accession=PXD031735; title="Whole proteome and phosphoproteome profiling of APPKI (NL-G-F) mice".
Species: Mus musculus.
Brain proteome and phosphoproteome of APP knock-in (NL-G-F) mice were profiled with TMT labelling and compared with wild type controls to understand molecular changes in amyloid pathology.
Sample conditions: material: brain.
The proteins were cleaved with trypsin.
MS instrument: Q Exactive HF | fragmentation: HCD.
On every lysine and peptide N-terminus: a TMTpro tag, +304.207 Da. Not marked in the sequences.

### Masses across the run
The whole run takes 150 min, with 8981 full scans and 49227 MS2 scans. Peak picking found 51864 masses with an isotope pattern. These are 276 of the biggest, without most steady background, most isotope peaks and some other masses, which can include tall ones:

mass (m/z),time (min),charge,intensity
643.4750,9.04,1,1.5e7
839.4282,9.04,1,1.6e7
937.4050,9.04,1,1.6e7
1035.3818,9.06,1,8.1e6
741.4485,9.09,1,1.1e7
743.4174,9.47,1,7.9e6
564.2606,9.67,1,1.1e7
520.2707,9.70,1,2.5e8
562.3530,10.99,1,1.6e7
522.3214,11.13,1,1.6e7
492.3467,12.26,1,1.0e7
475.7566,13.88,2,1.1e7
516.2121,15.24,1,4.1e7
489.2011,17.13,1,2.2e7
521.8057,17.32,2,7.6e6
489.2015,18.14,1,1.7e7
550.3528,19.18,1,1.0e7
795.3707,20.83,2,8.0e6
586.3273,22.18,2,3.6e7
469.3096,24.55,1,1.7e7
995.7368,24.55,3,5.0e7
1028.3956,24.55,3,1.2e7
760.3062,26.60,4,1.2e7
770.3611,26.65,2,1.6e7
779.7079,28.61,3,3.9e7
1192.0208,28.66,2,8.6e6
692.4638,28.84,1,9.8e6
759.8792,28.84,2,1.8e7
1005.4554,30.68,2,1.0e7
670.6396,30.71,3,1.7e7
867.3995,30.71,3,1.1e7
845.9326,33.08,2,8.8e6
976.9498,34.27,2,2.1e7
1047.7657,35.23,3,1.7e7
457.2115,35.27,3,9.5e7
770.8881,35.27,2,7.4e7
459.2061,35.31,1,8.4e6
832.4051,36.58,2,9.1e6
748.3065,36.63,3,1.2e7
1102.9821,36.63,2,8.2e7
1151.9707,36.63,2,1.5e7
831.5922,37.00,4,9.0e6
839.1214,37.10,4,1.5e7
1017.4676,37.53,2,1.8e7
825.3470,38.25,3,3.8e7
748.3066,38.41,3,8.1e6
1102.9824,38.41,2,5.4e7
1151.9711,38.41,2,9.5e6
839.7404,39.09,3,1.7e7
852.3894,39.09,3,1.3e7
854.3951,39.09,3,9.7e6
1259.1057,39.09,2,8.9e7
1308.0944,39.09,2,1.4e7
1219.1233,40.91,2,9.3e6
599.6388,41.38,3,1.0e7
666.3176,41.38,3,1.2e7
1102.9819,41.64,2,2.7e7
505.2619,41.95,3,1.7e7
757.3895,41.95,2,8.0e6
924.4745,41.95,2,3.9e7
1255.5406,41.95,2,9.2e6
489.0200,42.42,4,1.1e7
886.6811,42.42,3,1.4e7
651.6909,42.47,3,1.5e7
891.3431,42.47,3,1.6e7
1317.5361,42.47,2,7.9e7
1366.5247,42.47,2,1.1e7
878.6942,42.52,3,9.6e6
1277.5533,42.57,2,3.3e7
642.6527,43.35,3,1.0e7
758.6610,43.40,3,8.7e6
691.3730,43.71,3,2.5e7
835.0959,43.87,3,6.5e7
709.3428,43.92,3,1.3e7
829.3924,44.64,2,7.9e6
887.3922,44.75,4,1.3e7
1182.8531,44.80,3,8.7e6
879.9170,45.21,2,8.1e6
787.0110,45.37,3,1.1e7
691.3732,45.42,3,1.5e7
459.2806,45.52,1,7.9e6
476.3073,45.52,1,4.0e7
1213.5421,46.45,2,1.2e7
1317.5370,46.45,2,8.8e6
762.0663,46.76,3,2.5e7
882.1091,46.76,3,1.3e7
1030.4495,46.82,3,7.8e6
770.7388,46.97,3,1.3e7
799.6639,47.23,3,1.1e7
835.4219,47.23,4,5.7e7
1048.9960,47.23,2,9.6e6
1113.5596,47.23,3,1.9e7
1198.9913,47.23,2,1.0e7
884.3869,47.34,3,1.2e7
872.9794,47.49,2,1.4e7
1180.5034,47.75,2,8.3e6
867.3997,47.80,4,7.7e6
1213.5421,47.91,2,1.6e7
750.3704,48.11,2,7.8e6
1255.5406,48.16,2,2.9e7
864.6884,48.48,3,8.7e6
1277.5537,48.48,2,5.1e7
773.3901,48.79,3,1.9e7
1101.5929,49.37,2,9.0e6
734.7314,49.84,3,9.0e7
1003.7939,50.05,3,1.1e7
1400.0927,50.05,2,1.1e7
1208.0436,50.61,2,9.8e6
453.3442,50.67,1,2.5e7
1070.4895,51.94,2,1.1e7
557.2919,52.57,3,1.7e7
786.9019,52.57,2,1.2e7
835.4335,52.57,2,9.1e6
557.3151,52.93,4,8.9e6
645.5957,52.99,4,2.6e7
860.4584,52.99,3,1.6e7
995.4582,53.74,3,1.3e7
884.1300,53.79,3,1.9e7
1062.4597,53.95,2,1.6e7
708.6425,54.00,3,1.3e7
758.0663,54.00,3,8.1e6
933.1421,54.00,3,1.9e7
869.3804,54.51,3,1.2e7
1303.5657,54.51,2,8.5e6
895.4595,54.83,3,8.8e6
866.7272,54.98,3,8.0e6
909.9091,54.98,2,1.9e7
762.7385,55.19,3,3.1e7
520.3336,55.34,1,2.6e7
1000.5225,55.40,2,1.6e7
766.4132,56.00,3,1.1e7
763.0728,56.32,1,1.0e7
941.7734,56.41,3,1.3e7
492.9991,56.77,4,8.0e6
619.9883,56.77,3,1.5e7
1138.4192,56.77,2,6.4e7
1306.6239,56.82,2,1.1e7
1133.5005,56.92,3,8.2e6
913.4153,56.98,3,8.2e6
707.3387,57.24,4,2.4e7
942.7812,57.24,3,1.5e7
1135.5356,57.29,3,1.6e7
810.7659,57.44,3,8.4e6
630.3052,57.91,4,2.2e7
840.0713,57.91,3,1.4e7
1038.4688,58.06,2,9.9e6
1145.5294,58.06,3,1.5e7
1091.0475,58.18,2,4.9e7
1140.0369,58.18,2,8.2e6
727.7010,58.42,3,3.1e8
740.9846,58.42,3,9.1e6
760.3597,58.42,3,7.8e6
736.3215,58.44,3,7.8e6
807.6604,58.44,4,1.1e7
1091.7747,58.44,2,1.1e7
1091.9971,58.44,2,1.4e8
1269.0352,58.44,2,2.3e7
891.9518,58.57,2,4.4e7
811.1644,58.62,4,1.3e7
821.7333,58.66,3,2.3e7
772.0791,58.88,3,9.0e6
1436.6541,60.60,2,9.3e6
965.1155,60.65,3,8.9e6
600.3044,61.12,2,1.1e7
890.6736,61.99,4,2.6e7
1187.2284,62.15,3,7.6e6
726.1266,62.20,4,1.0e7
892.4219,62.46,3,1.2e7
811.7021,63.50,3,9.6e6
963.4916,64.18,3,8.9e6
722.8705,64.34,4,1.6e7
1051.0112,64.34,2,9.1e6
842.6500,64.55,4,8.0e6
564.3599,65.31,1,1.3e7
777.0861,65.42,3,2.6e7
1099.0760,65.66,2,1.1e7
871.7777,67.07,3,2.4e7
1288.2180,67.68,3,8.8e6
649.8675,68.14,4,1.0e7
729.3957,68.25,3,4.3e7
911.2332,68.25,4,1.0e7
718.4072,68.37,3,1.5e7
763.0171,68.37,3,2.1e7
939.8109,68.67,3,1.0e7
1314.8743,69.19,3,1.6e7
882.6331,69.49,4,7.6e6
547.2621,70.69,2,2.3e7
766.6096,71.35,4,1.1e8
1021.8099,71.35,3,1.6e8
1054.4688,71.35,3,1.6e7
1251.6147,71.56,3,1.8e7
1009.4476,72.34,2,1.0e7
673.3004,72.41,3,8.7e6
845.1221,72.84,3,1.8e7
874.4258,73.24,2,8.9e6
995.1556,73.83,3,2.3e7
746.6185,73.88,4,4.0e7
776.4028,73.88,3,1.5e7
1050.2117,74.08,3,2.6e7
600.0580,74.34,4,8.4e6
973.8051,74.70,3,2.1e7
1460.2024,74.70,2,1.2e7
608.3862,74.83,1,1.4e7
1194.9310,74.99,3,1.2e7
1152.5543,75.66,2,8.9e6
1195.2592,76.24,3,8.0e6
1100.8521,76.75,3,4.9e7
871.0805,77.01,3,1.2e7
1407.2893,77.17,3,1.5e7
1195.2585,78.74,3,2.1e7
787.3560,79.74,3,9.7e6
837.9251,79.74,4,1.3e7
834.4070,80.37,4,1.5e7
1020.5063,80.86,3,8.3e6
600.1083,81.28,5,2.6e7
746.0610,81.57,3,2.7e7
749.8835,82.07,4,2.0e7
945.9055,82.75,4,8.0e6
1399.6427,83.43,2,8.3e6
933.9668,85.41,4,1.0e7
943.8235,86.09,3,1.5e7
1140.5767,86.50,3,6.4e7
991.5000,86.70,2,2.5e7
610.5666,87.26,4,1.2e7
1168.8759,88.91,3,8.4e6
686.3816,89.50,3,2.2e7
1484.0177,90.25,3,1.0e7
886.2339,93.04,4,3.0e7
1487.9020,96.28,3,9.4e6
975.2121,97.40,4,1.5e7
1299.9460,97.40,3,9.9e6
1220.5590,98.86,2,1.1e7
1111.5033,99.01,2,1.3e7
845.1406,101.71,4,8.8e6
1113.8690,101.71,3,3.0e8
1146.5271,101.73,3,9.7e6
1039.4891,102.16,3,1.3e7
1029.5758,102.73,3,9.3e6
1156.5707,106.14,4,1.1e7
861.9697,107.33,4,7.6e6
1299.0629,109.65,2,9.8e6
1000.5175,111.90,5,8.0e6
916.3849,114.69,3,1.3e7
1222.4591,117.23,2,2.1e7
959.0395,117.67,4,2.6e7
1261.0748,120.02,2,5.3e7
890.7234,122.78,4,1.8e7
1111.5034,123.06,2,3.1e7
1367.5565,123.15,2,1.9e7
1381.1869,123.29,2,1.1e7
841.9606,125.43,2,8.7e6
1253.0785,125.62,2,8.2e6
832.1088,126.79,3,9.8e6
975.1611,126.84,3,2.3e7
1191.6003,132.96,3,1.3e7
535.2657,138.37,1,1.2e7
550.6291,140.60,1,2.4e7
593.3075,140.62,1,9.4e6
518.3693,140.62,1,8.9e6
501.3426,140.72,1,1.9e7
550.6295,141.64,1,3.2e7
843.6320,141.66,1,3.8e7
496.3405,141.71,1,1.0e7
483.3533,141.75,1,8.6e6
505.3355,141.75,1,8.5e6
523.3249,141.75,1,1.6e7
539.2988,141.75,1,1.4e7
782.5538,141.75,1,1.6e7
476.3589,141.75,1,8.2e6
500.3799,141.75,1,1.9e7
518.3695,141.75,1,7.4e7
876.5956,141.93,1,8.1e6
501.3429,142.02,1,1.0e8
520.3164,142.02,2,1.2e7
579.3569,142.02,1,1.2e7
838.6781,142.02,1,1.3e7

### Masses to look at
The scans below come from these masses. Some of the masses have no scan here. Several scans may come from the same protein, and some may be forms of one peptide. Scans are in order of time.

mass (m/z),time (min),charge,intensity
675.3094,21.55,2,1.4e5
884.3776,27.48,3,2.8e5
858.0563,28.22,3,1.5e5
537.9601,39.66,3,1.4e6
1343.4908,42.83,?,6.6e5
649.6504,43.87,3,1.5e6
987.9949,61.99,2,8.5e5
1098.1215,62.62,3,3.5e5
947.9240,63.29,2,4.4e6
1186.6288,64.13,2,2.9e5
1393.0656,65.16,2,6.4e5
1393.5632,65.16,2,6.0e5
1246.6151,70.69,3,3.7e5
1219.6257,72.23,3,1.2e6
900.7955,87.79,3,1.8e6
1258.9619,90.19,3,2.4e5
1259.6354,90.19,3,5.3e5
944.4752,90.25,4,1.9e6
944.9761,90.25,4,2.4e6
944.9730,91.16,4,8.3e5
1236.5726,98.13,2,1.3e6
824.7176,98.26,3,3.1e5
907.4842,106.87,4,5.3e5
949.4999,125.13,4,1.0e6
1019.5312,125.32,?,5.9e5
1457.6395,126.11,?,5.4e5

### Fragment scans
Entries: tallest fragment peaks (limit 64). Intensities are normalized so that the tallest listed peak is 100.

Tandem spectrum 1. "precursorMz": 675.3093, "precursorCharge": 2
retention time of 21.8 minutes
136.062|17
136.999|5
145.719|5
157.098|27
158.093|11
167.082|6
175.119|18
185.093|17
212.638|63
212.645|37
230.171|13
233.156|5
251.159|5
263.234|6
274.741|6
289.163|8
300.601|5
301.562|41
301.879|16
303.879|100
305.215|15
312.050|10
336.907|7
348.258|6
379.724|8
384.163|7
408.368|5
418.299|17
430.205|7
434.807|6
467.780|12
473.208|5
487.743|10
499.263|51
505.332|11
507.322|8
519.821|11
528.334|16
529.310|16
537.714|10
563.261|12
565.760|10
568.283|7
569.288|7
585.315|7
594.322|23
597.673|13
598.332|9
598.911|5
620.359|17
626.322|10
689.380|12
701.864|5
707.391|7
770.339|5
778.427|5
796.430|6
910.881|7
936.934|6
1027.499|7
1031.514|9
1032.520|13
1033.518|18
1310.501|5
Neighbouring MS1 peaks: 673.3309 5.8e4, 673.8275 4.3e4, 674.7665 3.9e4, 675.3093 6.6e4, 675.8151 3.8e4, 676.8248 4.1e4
Hits:
1. LSDS(ph)PSM(ox)GR | medium, 75%
2. LSDSPS(ph)M(ox)GR | very low, 15%
Protein: Protocadherin 7 (Pcdh7, A0A0A6YY83)
Peak labels (first sequence):
499.26  y5-64
175.12  y1
418.30  b1
620.36  b3
305.22  tag ion
689.38  b4-98
563.26  y5
158.09  y1-17
505.33  b2
626.32  precursor-98^2

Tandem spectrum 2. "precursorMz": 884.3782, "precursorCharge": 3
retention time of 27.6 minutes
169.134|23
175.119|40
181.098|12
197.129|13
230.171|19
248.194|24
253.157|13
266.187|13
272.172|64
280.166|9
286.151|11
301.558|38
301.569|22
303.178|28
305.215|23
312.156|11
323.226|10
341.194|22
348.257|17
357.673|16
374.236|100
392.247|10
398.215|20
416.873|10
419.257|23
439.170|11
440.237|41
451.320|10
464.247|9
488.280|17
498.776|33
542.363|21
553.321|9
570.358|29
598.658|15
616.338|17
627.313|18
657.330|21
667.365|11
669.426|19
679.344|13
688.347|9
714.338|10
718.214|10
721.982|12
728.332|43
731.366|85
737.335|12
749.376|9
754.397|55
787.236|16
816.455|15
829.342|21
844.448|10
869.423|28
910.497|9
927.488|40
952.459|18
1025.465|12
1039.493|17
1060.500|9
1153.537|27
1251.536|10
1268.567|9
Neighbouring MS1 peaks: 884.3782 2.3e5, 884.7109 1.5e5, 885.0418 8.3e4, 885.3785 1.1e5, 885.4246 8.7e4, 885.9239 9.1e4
Hits:
1. NS(ph)QDIT(ph)PVDNSM(ox)DSNIHQR | high, 98%
Protein: Neogenin (Neo1, P97798)
Peak labels:
731.37  b4-98
754.40  y6
440.24  y3
175.12  y1
869.42  y7
303.18  y2
1153.54  y10-64
419.26  b1
305.22  tag ion
829.34  b4
952.46  y8-64
488.28  b2-98
616.34  b3-98
1039.49  y9-64
1025.47  b6-98
667.37  y5
312.16  internal PVD
286.15  y2-17
844.45  b5-98
1268.57  y11-64
553.32  y4

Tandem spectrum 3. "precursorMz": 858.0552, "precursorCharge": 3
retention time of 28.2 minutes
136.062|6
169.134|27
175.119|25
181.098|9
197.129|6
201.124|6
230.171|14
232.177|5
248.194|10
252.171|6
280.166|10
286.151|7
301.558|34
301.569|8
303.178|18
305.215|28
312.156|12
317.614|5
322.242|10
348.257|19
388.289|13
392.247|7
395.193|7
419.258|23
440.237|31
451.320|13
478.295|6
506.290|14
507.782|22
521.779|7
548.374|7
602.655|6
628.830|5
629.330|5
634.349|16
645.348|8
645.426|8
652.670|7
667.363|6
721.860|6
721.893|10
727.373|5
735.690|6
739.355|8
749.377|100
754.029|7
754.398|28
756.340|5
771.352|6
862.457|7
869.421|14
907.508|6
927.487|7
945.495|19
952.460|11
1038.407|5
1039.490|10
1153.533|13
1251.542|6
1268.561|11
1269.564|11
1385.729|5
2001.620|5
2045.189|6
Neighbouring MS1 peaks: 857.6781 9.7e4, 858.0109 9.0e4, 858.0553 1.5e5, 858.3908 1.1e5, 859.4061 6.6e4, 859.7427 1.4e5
Hits:
1. NSQDIT(ph)PVDNSM(ox)DSNIHQR via the M+1 peak | high, 98%
Protein: Neogenin (Neo1, P97798)
Peak labels:
749.38  b4
440.24  y3
305.22  tag ion
754.40  y6
169.13  internal PV-28
175.12  y1
419.26  b1
945.50  b6-98
303.18  y2
634.35  b3
869.42  y7
506.29  b2
1153.53  y10-64
312.16  internal PVD
952.46  y8-64
1269.56  y11-64+i
1268.56  y11-64
1039.49  y9-64
862.46  b5
286.15  y2-17
197.13  internal PV
667.36  y5
478.30  a2

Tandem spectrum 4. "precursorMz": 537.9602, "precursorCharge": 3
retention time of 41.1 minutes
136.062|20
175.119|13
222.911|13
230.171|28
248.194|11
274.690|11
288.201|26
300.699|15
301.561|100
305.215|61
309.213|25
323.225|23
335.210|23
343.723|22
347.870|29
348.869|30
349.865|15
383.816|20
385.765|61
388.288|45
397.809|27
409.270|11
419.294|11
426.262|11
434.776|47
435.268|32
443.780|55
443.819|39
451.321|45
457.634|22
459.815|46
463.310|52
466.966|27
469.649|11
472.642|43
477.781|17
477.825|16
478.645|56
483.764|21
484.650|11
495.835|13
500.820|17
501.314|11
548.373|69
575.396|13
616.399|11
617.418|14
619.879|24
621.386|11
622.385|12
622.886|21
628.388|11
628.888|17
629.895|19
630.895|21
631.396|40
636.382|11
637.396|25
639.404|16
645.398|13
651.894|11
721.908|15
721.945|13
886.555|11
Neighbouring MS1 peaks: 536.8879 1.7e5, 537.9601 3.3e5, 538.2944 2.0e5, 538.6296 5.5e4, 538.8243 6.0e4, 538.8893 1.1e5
Hits:
1. RRS(ph)LS(ph)PK | fairly high, 90%
Protein: Serine/threonine-protein kinase PRP4 homolog (Prp4k, Q61136)
Peak labels:
548.37  y2
305.22  tag ion
451.32  y1
309.21  b2^2
343.72  b3-98^2
483.76  b5-98^2
300.70  b2-17^2
617.42  b2
274.69  y2^2

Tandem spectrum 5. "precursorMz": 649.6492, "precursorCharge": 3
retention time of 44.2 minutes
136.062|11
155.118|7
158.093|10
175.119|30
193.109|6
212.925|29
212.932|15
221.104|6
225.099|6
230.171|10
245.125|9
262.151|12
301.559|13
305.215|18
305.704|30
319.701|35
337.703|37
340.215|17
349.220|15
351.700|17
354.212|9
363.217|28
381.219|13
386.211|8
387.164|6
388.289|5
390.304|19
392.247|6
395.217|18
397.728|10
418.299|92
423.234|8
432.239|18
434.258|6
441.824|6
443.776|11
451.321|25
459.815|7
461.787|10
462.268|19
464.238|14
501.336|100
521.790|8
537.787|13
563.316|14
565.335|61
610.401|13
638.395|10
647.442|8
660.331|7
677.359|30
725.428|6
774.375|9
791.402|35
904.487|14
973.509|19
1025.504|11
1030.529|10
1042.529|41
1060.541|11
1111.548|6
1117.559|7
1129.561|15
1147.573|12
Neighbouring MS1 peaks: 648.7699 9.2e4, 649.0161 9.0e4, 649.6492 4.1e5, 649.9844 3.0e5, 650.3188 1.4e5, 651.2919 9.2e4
Hits:
1. LM(ox)HSSS(ph)LNNTSISR | fairly high, 85%
2. LM(ox)HSS(ph)SLNNTSISR | very low, 10%
Protein: Phosphodiesterase (Pde4b, B1AWC9)
Peak labels (first sequence):
501.34  b2-64
418.30  b1
565.34  b2
791.40  y7
677.36  y6
175.12  y1
462.27  y4
973.51  y9-98
390.30  a1
395.22  b4^2
305.22  tag ion
351.70  b3^2
563.32  y5
904.49  y8
1147.57  y11-98
262.15  y2
1060.54  y10-98
638.40  b3-64
158.09  y1-17
245.13  y2-17
774.38  y7-17
386.21  b4-18^2
660.33  y6-17
725.43  b4-64

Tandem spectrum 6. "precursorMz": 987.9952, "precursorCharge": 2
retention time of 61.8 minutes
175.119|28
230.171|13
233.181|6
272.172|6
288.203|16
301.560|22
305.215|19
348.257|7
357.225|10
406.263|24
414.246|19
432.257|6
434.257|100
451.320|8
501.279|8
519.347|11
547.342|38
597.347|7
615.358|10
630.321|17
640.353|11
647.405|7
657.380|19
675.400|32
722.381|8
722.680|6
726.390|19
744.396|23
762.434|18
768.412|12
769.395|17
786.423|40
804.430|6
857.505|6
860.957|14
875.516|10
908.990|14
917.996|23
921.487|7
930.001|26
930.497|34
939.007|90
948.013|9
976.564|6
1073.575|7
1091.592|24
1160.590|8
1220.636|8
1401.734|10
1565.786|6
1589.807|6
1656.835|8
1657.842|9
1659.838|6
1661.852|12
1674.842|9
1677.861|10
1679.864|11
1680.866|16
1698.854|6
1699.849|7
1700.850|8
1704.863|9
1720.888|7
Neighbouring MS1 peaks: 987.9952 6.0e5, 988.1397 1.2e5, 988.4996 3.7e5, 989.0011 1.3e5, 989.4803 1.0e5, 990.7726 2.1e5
Hits:
1. EIQSITDESRGS(ph)IR | medium, 80%
2. EIQSITDES(ph)RGSIR | very low, 15%
Protein: Solute carrier family 12 member 5 (Slc12a5, Q91V14)
Peak labels (first sequence):
434.26  b1
939.01  precursor-98^2
786.42  y7-98
547.34  b2
675.40  b3
175.12  y1
1091.59  b7
406.26  a1
414.25  y4-98
305.22  tag ion
762.43  b4
288.20  y2
519.35  a2
357.23  y3-98
875.52  b5
722.38  y13-98^2
1220.64  b8
1073.58  b7-18
647.41  a3
857.51  b5-18
976.56  b6
1589.81  b12-98

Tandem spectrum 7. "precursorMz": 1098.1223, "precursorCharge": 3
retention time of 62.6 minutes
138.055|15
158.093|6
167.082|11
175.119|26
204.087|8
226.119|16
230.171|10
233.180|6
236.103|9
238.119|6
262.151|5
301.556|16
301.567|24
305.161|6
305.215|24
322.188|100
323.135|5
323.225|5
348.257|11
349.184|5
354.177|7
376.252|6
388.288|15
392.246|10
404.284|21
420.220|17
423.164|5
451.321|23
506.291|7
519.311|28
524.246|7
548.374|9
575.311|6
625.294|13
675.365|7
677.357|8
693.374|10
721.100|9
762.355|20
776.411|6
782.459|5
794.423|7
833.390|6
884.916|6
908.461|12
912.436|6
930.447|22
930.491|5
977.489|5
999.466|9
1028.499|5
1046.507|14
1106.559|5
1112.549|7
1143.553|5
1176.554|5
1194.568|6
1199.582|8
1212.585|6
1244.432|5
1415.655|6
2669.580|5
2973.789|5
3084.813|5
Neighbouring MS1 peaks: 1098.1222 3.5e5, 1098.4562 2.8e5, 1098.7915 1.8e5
Hits:
1. VDSSTNSS(ph)PS(ph)PQQSESLS(ph)PAHTSDFR | low, 40%
2. VDSSTNS(ph)SPS(ph)PQQSESLS(ph)PAHTSDFR | very low, 35%
3. VDSSTNS(ph)S(ph)PSPQQSESLS(ph)PAHTSDFR | very low, 25%
Protein: B-cell CLL/lymphoma 7 protein family member B (Bcl7b, Q921K9)
Peak labels (first sequence):
322.19  y2
519.31  b2
175.12  y1
305.22  tag ion
930.45  y8
404.28  b1
762.36  y6
226.12  internal PQ
625.29  y5
908.46  b6
693.37  b4
999.47  y9-98
1199.58  y11-98
524.25  y4
1112.55  y10-98
794.42  b5
675.37  b4-18
354.18  internal PQQ
158.09  y1-17
884.92  y16-98^2
305.16  y2-17
776.41  b5-18
833.39  y7
1415.66  y13-98
912.44  y8-18
977.49  b7-18

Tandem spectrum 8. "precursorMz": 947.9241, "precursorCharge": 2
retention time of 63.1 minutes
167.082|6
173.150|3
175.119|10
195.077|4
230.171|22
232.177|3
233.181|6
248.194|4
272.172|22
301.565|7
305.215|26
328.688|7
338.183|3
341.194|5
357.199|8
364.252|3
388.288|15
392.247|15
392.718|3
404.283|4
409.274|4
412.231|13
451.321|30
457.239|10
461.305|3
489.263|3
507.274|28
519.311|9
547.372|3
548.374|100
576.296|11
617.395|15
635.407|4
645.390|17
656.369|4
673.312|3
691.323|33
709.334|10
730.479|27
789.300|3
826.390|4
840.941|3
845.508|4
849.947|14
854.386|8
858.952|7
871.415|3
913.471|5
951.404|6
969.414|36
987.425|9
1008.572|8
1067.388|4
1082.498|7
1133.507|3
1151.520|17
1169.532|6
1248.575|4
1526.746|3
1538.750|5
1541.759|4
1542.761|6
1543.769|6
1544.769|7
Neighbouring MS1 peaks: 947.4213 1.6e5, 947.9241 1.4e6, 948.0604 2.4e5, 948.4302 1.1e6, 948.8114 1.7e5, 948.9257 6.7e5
Hits:
1. SDS(ph)DYDLS(ph)PK | high, 99%
Protein: Phosphodiesterase (Pde4b, B1AWC9)
Peak labels:
548.37  y2
969.41  b6-98
691.32  b4-98
451.32  y1
507.27  b2
730.48  y4-98
305.22  tag ion
392.25  b1
617.40  y3-98
576.30  b3-98
1008.57  y6-98
854.39  b5-98
1082.50  b7-98
1067.39  b6
845.51  y5-98
789.30  b4
489.26  b2-18
364.25  a1

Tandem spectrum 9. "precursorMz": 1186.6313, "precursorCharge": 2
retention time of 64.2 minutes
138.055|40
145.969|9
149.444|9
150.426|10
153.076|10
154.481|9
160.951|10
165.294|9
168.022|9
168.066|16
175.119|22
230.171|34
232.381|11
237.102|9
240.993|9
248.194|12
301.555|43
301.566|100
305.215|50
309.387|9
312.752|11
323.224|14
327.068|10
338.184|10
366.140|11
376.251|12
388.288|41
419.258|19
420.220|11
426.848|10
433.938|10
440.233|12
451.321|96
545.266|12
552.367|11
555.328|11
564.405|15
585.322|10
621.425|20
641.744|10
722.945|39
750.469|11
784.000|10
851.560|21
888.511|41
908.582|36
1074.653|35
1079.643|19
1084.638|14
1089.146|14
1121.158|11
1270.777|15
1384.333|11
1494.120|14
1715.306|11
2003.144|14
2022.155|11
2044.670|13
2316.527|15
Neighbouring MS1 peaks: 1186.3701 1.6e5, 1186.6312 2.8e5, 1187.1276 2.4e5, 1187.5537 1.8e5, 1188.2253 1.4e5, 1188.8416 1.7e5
Hits:
1. NKGPS(ph)PVSS(ph)EGIK | medium, 65%
2. NKGPS(ph)PVS(ph)SEGIK | very low, 30%
3. NKGPSPVS(ph)S(ph)EGIK | very low, 5%
Protein: Solute carrier family 12 member 5 (Slc12a5, Q91V14)
Peak labels (first sequence):
451.32  y1
305.22  tag ion
908.58  b3
1074.65  b5-98
851.56  b2
621.43  y3
419.26  b1
564.41  y2
1270.78  b7-98
750.47  y4

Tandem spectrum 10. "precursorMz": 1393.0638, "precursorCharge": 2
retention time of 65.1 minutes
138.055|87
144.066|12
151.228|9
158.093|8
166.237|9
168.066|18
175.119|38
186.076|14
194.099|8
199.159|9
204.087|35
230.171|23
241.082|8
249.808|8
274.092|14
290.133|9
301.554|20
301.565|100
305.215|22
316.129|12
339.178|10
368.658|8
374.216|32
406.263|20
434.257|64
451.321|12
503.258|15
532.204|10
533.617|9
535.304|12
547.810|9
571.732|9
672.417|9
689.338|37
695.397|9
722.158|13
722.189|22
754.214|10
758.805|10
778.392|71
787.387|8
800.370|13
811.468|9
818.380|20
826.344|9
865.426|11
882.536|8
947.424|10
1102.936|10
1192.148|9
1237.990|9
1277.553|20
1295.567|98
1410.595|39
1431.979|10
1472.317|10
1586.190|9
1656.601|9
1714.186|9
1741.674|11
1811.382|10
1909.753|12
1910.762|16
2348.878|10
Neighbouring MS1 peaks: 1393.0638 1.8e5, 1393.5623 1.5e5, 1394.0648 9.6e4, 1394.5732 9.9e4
Hits:
1. ETQDSGS(ph)GNDDGGFSEEWEAQR | fairly high, 85%
2. ETQDS(ph)GSGNDDGGFSEEWEAQR | very low, 10%
Protein: Presenilin-1 (Psen1, P49769)
Peak labels (first sequence):
1295.57  y11
778.39  b4
434.26  b1
1410.60  y12
175.12  y1
689.34  y5
374.22  y3
305.22  tag ion
818.38  y6
406.26  a1
1277.55  b10-98
1910.76  y18-98+i
503.26  y4
800.37  y6-18
1909.75  y18-98
316.13  internal EW
535.30  b2
865.43  b5
532.20  internal SEEW
947.42  y7
158.09  y1-17

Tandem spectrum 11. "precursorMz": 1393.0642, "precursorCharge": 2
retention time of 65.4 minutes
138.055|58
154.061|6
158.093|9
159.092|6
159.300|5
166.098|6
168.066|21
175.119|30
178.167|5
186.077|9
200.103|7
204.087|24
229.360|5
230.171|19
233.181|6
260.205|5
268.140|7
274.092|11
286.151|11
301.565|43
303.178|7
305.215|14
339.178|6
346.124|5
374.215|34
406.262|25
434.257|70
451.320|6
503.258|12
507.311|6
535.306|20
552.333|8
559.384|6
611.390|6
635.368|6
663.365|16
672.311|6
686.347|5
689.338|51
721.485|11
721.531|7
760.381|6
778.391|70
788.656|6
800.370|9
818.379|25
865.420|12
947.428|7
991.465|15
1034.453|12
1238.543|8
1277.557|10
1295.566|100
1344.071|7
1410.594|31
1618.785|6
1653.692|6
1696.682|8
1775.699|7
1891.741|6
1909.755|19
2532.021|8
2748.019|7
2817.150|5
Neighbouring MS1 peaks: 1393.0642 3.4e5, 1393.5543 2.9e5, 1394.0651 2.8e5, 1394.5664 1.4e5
The same precursor as scan 10 and at about the same time. The peaks in common include scan 10's y1, y3, y4, y5, y6, y7, y11 and y12.
Hits:
1. ETQDSGS(ph)GNDDGGFSEEWEAQR | fairly high, 95%
2. ETQDS(ph)GSGNDDGGFSEEWEAQR | very low, 5%
Protein: Presenilin-1 (Psen1, P49769)
Peak labels (first sequence):
1295.57  y11
778.39  b4
434.26  b1
689.34  y5
374.22  y3
1410.59  y12
175.12  y1
406.26  a1
818.38  y6
535.31  b2
1909.76  y18-98
663.37  b3
991.47  b7-98
305.22  tag ion
1034.45  y8
503.26  y4
865.42  b5
286.15  y2-17
1277.56  b10-98
158.09  y1-17
800.37  y6-18
1696.68  y15
1238.54  y10
200.10  internal AQ
303.18  y2
1344.07  precursor-98^2
947.43  y7
159.09  immonium W
760.38  b4-18
635.37  a3
1653.69  b14-98
672.31  y5-17
507.31  a2
346.12  internal SEE

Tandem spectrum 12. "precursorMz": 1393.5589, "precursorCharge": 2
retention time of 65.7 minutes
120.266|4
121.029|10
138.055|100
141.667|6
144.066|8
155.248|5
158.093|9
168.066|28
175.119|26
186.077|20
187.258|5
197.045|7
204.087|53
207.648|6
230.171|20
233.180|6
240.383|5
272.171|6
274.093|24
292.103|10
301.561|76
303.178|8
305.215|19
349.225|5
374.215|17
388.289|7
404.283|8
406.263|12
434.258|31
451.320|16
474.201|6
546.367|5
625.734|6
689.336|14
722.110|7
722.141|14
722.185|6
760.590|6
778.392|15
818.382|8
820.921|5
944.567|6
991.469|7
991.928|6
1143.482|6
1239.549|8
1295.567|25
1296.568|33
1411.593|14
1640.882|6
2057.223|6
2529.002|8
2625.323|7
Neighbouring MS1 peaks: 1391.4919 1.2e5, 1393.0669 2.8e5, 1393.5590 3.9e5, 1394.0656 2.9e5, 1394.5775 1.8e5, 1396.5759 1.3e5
Against scan 11, this peptide measures about 0.99 Da heavier. Recurring here: scan 11's b1, b4, y1, y2, y3, y5, y6 and y11.
Hits:
1. ETQDS(ph)GSGN(deam)DDGGFSEEWEAQR | low, 55%
2. ETQDS(ph)GSGNDDGGFSEEWEAQR via the M+1 peak | very low, 20%
3. ETQDSGS(ph)GNDDGGFSEEWEAQR via the M+1 peak | very low, 10%
Protein: Presenilin-1 (Psen1, P49769)
Peak labels (first sequence):
1296.57  y11+i
434.26  b1
175.12  y1
1295.57  y11
305.22  tag ion
374.22  y3
778.39  b4
689.34  y5
406.26  a1
158.09  y1-17
303.18  y2
818.38  y6
991.47  b7-98

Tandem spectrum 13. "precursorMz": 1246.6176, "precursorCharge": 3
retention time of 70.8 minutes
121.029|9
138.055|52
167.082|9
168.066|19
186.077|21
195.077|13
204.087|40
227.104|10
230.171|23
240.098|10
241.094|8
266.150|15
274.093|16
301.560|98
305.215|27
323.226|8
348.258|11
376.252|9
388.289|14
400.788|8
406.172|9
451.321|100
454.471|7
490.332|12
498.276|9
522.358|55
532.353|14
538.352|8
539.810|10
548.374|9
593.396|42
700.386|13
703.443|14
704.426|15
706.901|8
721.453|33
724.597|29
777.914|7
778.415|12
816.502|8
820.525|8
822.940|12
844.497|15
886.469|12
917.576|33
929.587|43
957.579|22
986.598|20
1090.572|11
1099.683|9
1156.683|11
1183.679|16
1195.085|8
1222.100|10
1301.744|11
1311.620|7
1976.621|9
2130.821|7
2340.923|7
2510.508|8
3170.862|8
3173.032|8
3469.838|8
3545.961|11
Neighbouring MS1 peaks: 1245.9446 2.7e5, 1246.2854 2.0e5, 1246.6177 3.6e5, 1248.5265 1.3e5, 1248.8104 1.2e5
Hits:
1. ARPSQLPEQSSSAQQNGS(ph)VSDIS(ph)PVQAAK via the M+2 peak | very low, 35%
2. ARPSQLPEQSSS(ph)AQQNGSVSDIS(ph)PVQAAK via the M+2 peak | very low, 25%
3. ARPSQLPEQS(ph)SSAQQNGSVSDIS(ph)PVQAAK via the M+2 peak | very low, 15%
4. ARPSQLPEQSS(ph)SAQQNGSVSDIS(ph)PVQAAK via the M+2 peak | very low, 15%
Protein: Kinesin-like protein KIF2A (Kif2a, P28740)
Peak labels (first sequence):
451.32  y1
522.36  y2
929.59  a6
593.40  y3
721.45  y4
917.58  y6
305.22  tag ion
957.58  b6
986.60  y7-98
1183.68  b8
844.50  b5
704.43  y4-17
703.44  y4-18
532.35  b2
886.47  b14^2
778.42  b12-18^2+i
1301.74  y10-98
348.26  a1
376.25  b1
1099.68  y8-98
820.53  y5
816.50  a5
777.91  b12-18^2

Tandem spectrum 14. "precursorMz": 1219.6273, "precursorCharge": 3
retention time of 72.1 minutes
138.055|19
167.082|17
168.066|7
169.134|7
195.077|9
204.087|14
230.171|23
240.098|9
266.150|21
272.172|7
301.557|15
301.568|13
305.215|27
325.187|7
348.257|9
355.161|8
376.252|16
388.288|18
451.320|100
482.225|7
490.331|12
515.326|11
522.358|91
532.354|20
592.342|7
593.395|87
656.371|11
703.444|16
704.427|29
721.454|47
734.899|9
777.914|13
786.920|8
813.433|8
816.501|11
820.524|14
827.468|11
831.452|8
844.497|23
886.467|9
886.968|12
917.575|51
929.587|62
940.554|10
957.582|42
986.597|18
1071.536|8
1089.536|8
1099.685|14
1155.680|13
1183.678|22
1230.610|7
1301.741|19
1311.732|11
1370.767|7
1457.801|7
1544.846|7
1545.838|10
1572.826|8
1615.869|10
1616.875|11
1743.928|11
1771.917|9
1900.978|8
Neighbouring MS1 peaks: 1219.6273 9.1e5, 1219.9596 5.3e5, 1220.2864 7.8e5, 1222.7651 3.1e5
Hits:
1. ARPSQLPEQSSSAQQNGSVSDIS(ph)PVQAAK via the M+1 peak | high, 99%
Protein: Kinesin-like protein KIF2A (Kif2a, P28740)
Peak labels:
451.32  y1
522.36  y2
593.40  y3
929.59  a6
917.58  y6
721.45  y4
957.58  b6
704.43  y4-17
305.22  tag ion
844.50  b5
1183.68  b8
532.35  b2
1301.74  y10-98
986.60  y7-98
703.44  y4-18
376.25  b1
1099.69  y8-98
820.52  y5
777.91  b12-18^2
1155.68  a8
886.97  b14^2+i
656.37  b9^2
816.50  a5
1311.73  b9
1743.93  a14
515.33  b2-17
827.47  b5-17
1545.84  a12+i
940.55  b6-17
886.47  b14^2
348.26  a1
1771.92  b14
813.43  b13-18^2
786.92  b12^2
355.16  internal PEQ
1572.83  b12
1544.85  a12
592.34  b8^2
325.19  internal PVQ

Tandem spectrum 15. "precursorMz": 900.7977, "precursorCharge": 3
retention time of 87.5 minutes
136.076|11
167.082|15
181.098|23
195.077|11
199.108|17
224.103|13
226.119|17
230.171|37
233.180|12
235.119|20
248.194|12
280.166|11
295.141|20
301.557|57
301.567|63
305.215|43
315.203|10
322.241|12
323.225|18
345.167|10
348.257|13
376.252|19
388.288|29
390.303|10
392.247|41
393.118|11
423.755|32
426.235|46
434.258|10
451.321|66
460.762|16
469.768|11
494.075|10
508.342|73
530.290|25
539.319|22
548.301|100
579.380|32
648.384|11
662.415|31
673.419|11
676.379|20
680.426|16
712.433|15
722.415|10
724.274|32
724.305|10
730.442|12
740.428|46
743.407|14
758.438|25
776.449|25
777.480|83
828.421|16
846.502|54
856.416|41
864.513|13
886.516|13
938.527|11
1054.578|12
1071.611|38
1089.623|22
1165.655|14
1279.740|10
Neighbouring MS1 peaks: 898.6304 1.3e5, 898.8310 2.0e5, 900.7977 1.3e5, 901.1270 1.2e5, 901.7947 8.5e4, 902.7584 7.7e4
Hits:
1. SSS(ph)PLPTVQLHPQS(ph)PTAGK | medium, 65%
2. SSS(ph)PLPT(ph)VQLHPQSPTAGK | very low, 25%
3. SS(ph)SPLPTVQLHPQS(ph)PTAGK | very low, 5%
Protein: Protocadherin 7 (Pcdh7, A0A0A6YY83)
Peak labels (first sequence):
548.30  b3-98
777.48  y5
508.34  y2
451.32  y1
846.50  y6-98
426.24  internal PTVQ
305.22  tag ion
856.42  b5
392.25  b1
1071.61  y8-98
579.38  y3
423.76  y6-98^2
662.42  y4-18
758.44  b5-98
539.32  internal PTVQL
676.38  internal PTVQLH
828.42  a5
680.43  y4
393.12  internal PQS(ph)

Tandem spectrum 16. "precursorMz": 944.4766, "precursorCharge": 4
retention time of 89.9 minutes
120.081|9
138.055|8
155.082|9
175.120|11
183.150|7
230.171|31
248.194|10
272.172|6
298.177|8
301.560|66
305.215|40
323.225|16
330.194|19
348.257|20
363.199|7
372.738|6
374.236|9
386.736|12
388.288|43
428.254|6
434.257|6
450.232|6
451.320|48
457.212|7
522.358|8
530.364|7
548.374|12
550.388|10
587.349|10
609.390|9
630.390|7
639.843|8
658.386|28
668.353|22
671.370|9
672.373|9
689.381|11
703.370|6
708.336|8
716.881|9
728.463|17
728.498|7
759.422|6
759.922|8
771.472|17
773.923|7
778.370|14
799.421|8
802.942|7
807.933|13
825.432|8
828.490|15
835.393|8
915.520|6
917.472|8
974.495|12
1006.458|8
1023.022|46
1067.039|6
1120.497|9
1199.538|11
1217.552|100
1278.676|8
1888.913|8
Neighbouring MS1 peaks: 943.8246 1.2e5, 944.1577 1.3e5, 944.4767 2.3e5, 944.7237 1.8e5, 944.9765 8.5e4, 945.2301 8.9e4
Hits:
1. RES(ph)LTSFGNGPLSPGGPSKPGGGGGGPGSSSTSR | high, 98%
Protein: Inositol 1,4,5-trisphosphate-gated calcium channel ITPR1 (Itpr1, P11881)
Peak labels:
1217.55  y15
1023.02  y21^2
305.22  tag ion
668.35  b10-98^2
330.19  b3-98^2
771.47  internal PSKPG
828.49  internal PGGPSK
778.37  y8
386.74  b4-98^2
974.50  y20^2
175.12  y1
1199.54  y15-18
1120.50  y14
120.08  immonium F
716.88  b11-98^2
1006.46  y12
1278.68  b9-98
835.39  y9
917.47  y18^2
639.84  b9-98^2
708.34  b10-18^2
298.18  internal PLS
825.43  y16^2
363.20  y3
450.23  y4

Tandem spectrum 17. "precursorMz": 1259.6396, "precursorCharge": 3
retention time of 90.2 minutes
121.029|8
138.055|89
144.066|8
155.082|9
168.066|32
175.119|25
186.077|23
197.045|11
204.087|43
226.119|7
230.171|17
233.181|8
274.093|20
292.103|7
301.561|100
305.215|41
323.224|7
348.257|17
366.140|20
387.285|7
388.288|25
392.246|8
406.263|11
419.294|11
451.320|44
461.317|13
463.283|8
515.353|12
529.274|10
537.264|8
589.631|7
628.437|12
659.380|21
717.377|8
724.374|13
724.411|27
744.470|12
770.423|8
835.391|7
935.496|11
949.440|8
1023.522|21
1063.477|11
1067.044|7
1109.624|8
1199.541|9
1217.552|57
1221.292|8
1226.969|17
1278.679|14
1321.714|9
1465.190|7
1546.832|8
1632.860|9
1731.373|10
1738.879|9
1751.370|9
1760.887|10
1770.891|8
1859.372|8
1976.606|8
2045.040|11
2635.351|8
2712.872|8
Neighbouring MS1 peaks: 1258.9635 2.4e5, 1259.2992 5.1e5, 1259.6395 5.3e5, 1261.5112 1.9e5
Hits:
1. RES(ph)LTSFGNGPLSPGGPSKPGGGGGGPGSSSTSR via the M+2 peak | low, 45%
2. RESLT(ph)SFGNGPLSPGGPSKPGGGGGGPGSSSTSR via the M+2 peak | very low, 20%
3. RESLTS(ph)FGNGPLSPGGPSKPGGGGGGPGSSSTSR via the M+2 peak | very low, 15%
4. RESLTSFGNGPLS(ph)PGGPSKPGGGGGGPGSSSTSR via the M+2 peak | very low, 10%
Protein: Inositol 1,4,5-trisphosphate-gated calcium channel ITPR1 (Itpr1, P11881)
Peak labels (first sequence):
1217.55  y15
305.22  tag ion
175.12  y1
659.38  b3-98
1278.68  b9-98
461.32  b1
1063.48  y13
2045.04  y21
1632.86  b13-98
1199.54  y15-18
537.26  y5
949.44  y11
835.39  y9

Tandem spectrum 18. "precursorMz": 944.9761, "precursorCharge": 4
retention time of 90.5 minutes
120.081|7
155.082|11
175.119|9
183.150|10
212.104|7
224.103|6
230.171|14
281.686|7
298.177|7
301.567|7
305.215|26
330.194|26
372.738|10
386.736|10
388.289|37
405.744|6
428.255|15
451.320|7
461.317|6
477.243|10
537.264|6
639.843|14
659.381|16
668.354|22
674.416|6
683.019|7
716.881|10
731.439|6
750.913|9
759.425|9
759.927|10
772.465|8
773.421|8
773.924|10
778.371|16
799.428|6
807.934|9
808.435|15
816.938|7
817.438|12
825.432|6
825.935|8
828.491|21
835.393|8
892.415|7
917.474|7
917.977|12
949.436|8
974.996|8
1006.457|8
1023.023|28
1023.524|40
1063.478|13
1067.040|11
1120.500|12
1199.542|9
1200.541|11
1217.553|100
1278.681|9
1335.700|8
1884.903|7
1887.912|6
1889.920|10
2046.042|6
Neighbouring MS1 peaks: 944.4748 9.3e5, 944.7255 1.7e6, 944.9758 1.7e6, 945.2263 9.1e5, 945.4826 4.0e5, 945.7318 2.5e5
Hits:
1. RES(ph)LTSFGNGPLSPGGPSKPGGGGGGPGSSSTSR via the M+2 peak | high, 99%
Protein: Inositol 1,4,5-trisphosphate-gated calcium channel ITPR1 (Itpr1, P11881)
Peak labels:
1217.55  y15
1023.52  y21^2+i
1023.02  y21^2
305.22  tag ion
330.19  b3-98^2
668.35  b10-98^2
828.49  internal PGGPSK
778.37  y8
659.38  b3-98
639.84  b9-98^2
1063.48  y13
817.44  b13-98^2+i
1120.50  y14
917.98  y18^2+i
1200.54  y15-18+i
155.08  internal GP
477.24  b5-18^2
716.88  b11-98^2
386.74  b4-98^2
773.92  b12-98^2+i
1199.54  y15-18
175.12  y1
1278.68  b9-98
1335.70  b10-98
835.39  y9
1006.46  y12
825.94  y16^2+i
772.47  b4-98
949.44  y11
773.42  b12-98^2
917.47  y18^2
120.08  immonium F
892.42  y10
298.18  internal PLS
816.94  b13-98^2
212.10  internal PGG
825.43  y16^2
674.42  internal GPSK
461.32  b1
537.26  y5

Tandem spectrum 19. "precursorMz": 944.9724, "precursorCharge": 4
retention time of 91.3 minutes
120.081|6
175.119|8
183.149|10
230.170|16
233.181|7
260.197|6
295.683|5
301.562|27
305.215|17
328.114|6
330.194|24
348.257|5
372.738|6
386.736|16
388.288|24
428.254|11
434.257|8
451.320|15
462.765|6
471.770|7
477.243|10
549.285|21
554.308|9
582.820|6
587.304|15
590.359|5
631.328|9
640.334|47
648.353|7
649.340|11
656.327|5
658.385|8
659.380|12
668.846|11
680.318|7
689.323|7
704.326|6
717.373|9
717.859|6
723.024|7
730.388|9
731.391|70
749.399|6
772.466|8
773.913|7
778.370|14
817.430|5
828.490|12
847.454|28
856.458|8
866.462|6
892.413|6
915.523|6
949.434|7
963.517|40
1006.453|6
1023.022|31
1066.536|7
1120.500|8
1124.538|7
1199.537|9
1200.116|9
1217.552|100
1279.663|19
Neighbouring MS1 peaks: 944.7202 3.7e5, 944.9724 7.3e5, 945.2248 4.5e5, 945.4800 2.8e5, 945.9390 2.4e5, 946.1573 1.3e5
Hits:
1. RESLT(ph)SFGN(deam)GPLSPGGPSKPGGGGGGPGSSSTSR via the M+1 peak | fairly high, 90%
Protein: Inositol 1,4,5-trisphosphate-gated calcium channel ITPR1 (Itpr1, P11881)
Peak labels:
1217.55  y15
640.33  b9-98^2
1023.02  y21^2
330.19  b3-18^2
1279.66  b9-98
305.22  tag ion
386.74  b4-18^2
778.37  y8
828.49  internal PGGPSK
659.38  b3-18
668.85  b10-98^2
477.24  b5-18^2
717.37  b11-98^2
1200.12  y25^2
554.31  b7-98^2
1199.54  y15-18
1120.50  y14
175.12  y1
772.47  b4-18
689.32  b9^2
773.91  b12-98^2
949.43  y11
680.32  b9-18^2
1066.54  y22^2
582.82  b8-98^2
120.08  immonium F
1006.45  y12
892.41  y10
590.36  b2
295.68  b2^2
817.43  b13-98^2

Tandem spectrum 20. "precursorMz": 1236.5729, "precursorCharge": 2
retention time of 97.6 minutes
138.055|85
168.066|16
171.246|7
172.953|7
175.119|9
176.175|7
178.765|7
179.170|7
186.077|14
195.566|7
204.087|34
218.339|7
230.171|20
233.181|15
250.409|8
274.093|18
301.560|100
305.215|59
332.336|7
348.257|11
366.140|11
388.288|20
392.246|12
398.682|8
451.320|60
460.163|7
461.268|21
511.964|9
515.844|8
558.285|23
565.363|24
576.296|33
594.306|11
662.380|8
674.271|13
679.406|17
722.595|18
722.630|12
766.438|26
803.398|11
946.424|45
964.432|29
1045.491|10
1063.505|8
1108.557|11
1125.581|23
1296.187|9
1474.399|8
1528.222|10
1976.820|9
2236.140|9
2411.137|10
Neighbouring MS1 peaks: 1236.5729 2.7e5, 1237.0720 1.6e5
Hits:
1. SS(ph)DSWDVWGSGSASNNK | medium, 80%
2. SSDS(ph)WDVWGSGSASNNK | very low, 10%
Protein: ADP-ribosylation factor GTPase-activating protein 1 (Arfgap1, V9GXM1)
Peak labels (first sequence):
451.32  y1
305.22  tag ion
576.30  b3-98
964.43  b6-98
766.44  y4
565.36  y2
1125.58  y9
461.27  b2-98
679.41  y3
674.27  b3
392.25  b1
1108.56  y9-17
662.38  y3-17
1063.51  b7-98

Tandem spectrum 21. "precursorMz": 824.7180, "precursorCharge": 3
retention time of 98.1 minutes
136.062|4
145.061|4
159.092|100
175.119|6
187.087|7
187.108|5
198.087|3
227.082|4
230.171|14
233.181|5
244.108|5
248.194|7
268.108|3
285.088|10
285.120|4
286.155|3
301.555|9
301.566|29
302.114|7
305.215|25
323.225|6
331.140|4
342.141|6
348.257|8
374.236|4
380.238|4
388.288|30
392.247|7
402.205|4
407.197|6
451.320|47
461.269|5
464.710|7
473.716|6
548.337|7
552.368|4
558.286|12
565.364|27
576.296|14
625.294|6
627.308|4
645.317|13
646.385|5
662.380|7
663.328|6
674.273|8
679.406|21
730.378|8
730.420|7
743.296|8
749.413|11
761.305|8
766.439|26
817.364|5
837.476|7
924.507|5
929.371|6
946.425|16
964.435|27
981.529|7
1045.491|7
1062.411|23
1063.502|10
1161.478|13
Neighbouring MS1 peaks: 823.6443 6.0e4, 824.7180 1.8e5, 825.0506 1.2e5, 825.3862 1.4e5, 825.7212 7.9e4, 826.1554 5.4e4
Hits:
1. SS(ph)DSWDVWGSGSASNNK | fairly high, 95%
Protein: ADP-ribosylation factor GTPase-activating protein 1 (Arfgap1, V9GXM1)
Peak labels:
159.09  immonium W
451.32  y1
565.36  y2
964.44  b6-98
766.44  y4
305.22  tag ion
1062.41  b6
679.41  y3
576.30  b3-98
1161.48  b7
749.41  y4-17
1063.50  b7-98
743.30  b4-18
761.31  b4
674.27  b3
392.25  b1
548.34  y2-17
837.48  y5
981.53  y7
302.11  internal WD
662.38  y3-17
929.37  b5-18
663.33  b4-98
244.11  internal WG
461.27  b2-98
924.51  y6
145.06  internal GS
331.14  internal WGS
286.16  internal VW

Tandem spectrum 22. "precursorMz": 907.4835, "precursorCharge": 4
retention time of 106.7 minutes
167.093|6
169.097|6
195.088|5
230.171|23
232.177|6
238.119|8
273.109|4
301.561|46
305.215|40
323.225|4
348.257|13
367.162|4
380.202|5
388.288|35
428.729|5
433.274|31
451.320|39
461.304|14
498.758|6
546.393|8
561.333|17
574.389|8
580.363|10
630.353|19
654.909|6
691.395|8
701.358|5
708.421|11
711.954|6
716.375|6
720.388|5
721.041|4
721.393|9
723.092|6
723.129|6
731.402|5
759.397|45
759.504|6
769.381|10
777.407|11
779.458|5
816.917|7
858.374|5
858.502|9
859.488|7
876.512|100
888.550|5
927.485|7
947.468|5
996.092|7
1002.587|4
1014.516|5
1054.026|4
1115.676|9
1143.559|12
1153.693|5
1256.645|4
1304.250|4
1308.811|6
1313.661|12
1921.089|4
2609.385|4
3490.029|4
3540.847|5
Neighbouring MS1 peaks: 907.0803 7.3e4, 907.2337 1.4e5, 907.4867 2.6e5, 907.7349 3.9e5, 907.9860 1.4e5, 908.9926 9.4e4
Hits:
1. QQS(ph)EPASELGHSLNENVLKPAQEK via the M+1 peak | high, 99%
Protein: ADP-ribosylation factor GTPase-activating protein 1 (Arfgap1, V9GXM1)
Peak labels:
876.51  y5
759.40  b4-98
305.22  tag ion
451.32  y1
433.27  b1
630.35  b3-98
561.33  b2
1313.66  b10-98
1143.56  b8-98
708.42  y3
769.38  b12-98^2
580.36  y2
858.50  y5-18
546.39  internal LK
691.40  y3-17
927.49  b6-98
996.09  y12^2
859.49  y5-17
759.50  internal NVLK
654.91  y6^2
169.10  internal PA
167.09  internal GH-28
1308.81  y6
195.09  internal GH
779.46  y4
947.47  b15-98^2
1014.52  b7-98
1256.65  b9-98
1054.03  b17-98^2

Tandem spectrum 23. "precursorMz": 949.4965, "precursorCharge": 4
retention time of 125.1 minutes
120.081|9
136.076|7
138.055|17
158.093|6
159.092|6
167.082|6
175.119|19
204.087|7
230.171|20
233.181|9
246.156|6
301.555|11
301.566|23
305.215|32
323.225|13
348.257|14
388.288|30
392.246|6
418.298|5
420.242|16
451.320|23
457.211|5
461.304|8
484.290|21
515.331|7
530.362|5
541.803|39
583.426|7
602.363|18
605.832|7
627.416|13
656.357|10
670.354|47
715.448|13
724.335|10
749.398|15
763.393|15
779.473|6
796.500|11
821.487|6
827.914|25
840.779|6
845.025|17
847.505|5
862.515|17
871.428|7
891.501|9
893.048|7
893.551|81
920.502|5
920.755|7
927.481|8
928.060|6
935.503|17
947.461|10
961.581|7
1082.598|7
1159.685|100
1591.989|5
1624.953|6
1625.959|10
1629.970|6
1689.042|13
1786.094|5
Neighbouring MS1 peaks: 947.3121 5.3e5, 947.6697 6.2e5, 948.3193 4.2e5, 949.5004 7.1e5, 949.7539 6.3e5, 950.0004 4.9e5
Hits:
1. DKDDQEWESTS(ph)PPKPTVFISGVIAR | fairly high, 90%
Protein: Death-associated protein 1 (Dap, Q91XC8)
Peak labels:
1159.69  y11
893.55  y14^2
670.35  b6^2
541.80  b4^2
305.22  tag ion
827.91  b8^2
484.29  b3^2
175.12  y1
602.36  y6
862.52  y8
845.03  y13^2
420.24  b1
763.39  b7^2
715.45  y7
1689.04  y13
627.42  internal PPK
796.50  y12^2
120.08  immonium F
961.58  y9
871.43  b9^2
1082.60  b4
515.33  y5
605.83  b5^2
392.25  a1
928.06  y15-98^2
159.09  immonium W
246.16  y2
158.09  y1-17
530.36  internal PK
1786.09  y14
1591.99  y12

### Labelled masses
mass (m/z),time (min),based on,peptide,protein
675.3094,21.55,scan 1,LSDS(ph)PSM(ox)GR (site uncertain),Pcdh7
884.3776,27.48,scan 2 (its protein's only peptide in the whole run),NS(ph)QDIT(ph)PVDNSM(ox)DSNIHQR,Neo1 (rests on one peptide)
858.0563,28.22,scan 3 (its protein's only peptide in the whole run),NSQDIT(ph)PVDNSM(ox)DSNIHQR via the M+1 peak,Neo1 (rests on one peptide)
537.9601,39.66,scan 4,RRS(ph)LS(ph)PK,Prp4k
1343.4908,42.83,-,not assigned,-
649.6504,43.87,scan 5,LM(ox)HSSS(ph)LNNTSISR (site uncertain),Pde4b
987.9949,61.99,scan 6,EIQSITDESRGS(ph)IR (site uncertain),Slc12a5
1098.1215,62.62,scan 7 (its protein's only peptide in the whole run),VDSSTNSS(ph)PS(ph)PQQSESLS(ph)PAHTSDFR (site uncertain),Bcl7b (rests on one peptide)
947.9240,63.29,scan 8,SDS(ph)DYDLS(ph)PK,Pde4b
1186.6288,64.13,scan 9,NKGPS(ph)PVSS(ph)EGIK (site uncertain),Slc12a5
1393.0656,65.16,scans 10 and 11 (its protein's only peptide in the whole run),ETQDSGS(ph)GNDDGGFSEEWEAQR (site uncertain),Psen1 (rests on one peptide)
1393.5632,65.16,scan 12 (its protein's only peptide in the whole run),ETQDS(ph)GSGN(deam)DDGGFSEEWEAQR (modification uncertain),Psen1 (rests on one peptide)
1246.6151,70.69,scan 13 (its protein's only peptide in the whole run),ARPSQLPEQSSSAQQNGS(ph)VSDIS(ph)PVQAAK via the M+2 peak (site uncertain),Kif2a (rests on one peptide)
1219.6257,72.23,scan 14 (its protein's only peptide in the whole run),ARPSQLPEQSSSAQQNGSVSDIS(ph)PVQAAK via the M+1 peak,Kif2a (rests on one peptide)
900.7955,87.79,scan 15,SSS(ph)PLPTVQLHPQS(ph)PTAGK (site uncertain),Pcdh7
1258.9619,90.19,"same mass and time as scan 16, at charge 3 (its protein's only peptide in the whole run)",RES(ph)LTSFGNGPLSPGGPSKPGGGGGGPGSSSTSR,Itpr1 (rests on one peptide)
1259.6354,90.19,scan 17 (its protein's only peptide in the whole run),RES(ph)LTSFGNGPLSPGGPSKPGGGGGGPGSSSTSR via the M+2 peak (site uncertain),Itpr1 (rests on one peptide)
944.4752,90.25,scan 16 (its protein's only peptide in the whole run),RES(ph)LTSFGNGPLSPGGPSKPGGGGGGPGSSSTSR,Itpr1 (rests on one peptide)
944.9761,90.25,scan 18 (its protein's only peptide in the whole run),RES(ph)LTSFGNGPLSPGGPSKPGGGGGGPGSSSTSR via the M+2 peak,Itpr1 (rests on one peptide)
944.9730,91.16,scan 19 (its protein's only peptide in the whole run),RESLT(ph)SFGN(deam)GPLSPGGPSKPGGGGGGPGSSSTSR via the M+1 peak,Itpr1 (rests on one peptide)
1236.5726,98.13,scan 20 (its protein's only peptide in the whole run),SS(ph)DSWDVWGSGSASNNK (site uncertain),Arfgap1 (rests on one peptide)
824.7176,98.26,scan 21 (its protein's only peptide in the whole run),SS(ph)DSWDVWGSGSASNNK,Arfgap1 (rests on one peptide)
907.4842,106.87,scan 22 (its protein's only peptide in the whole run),QQS(ph)EPASELGHSLNENVLKPAQEK via the M+1 peak,Arfgap1 (rests on one peptide)
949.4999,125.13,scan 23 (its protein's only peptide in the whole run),DKDDQEWESTS(ph)PPKPTVFISGVIAR,Dap (rests on one peptide)
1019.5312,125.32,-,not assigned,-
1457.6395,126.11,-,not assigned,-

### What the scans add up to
- Scans 1 and 15: 2 peptides of Protocadherin 7 (Pcdh7, A0A0A6YY83). These scans cover residues 971-979 and 998-1016 of its 1255 residues.
- Scans 5 and 8: 2 peptides of Phosphodiesterase (Pde4b, B1AWC9). These scans cover residues 138-147 and 314-327 of its 736 residues.
- Scans 6 and 9: 2 peptides of Solute carrier family 12 member 5 (Slc12a5, Q91V14). These scans cover residues 952-965 and 1040-1052 of its 1138 residues.
- Scans 20, 21 and 22: 2 peptides of ADP-ribosylation factor GTPase-activating protein 1 (Arfgap1, V9GXM1). These scans cover residues 245-268 and 369-385 of its 424 residues.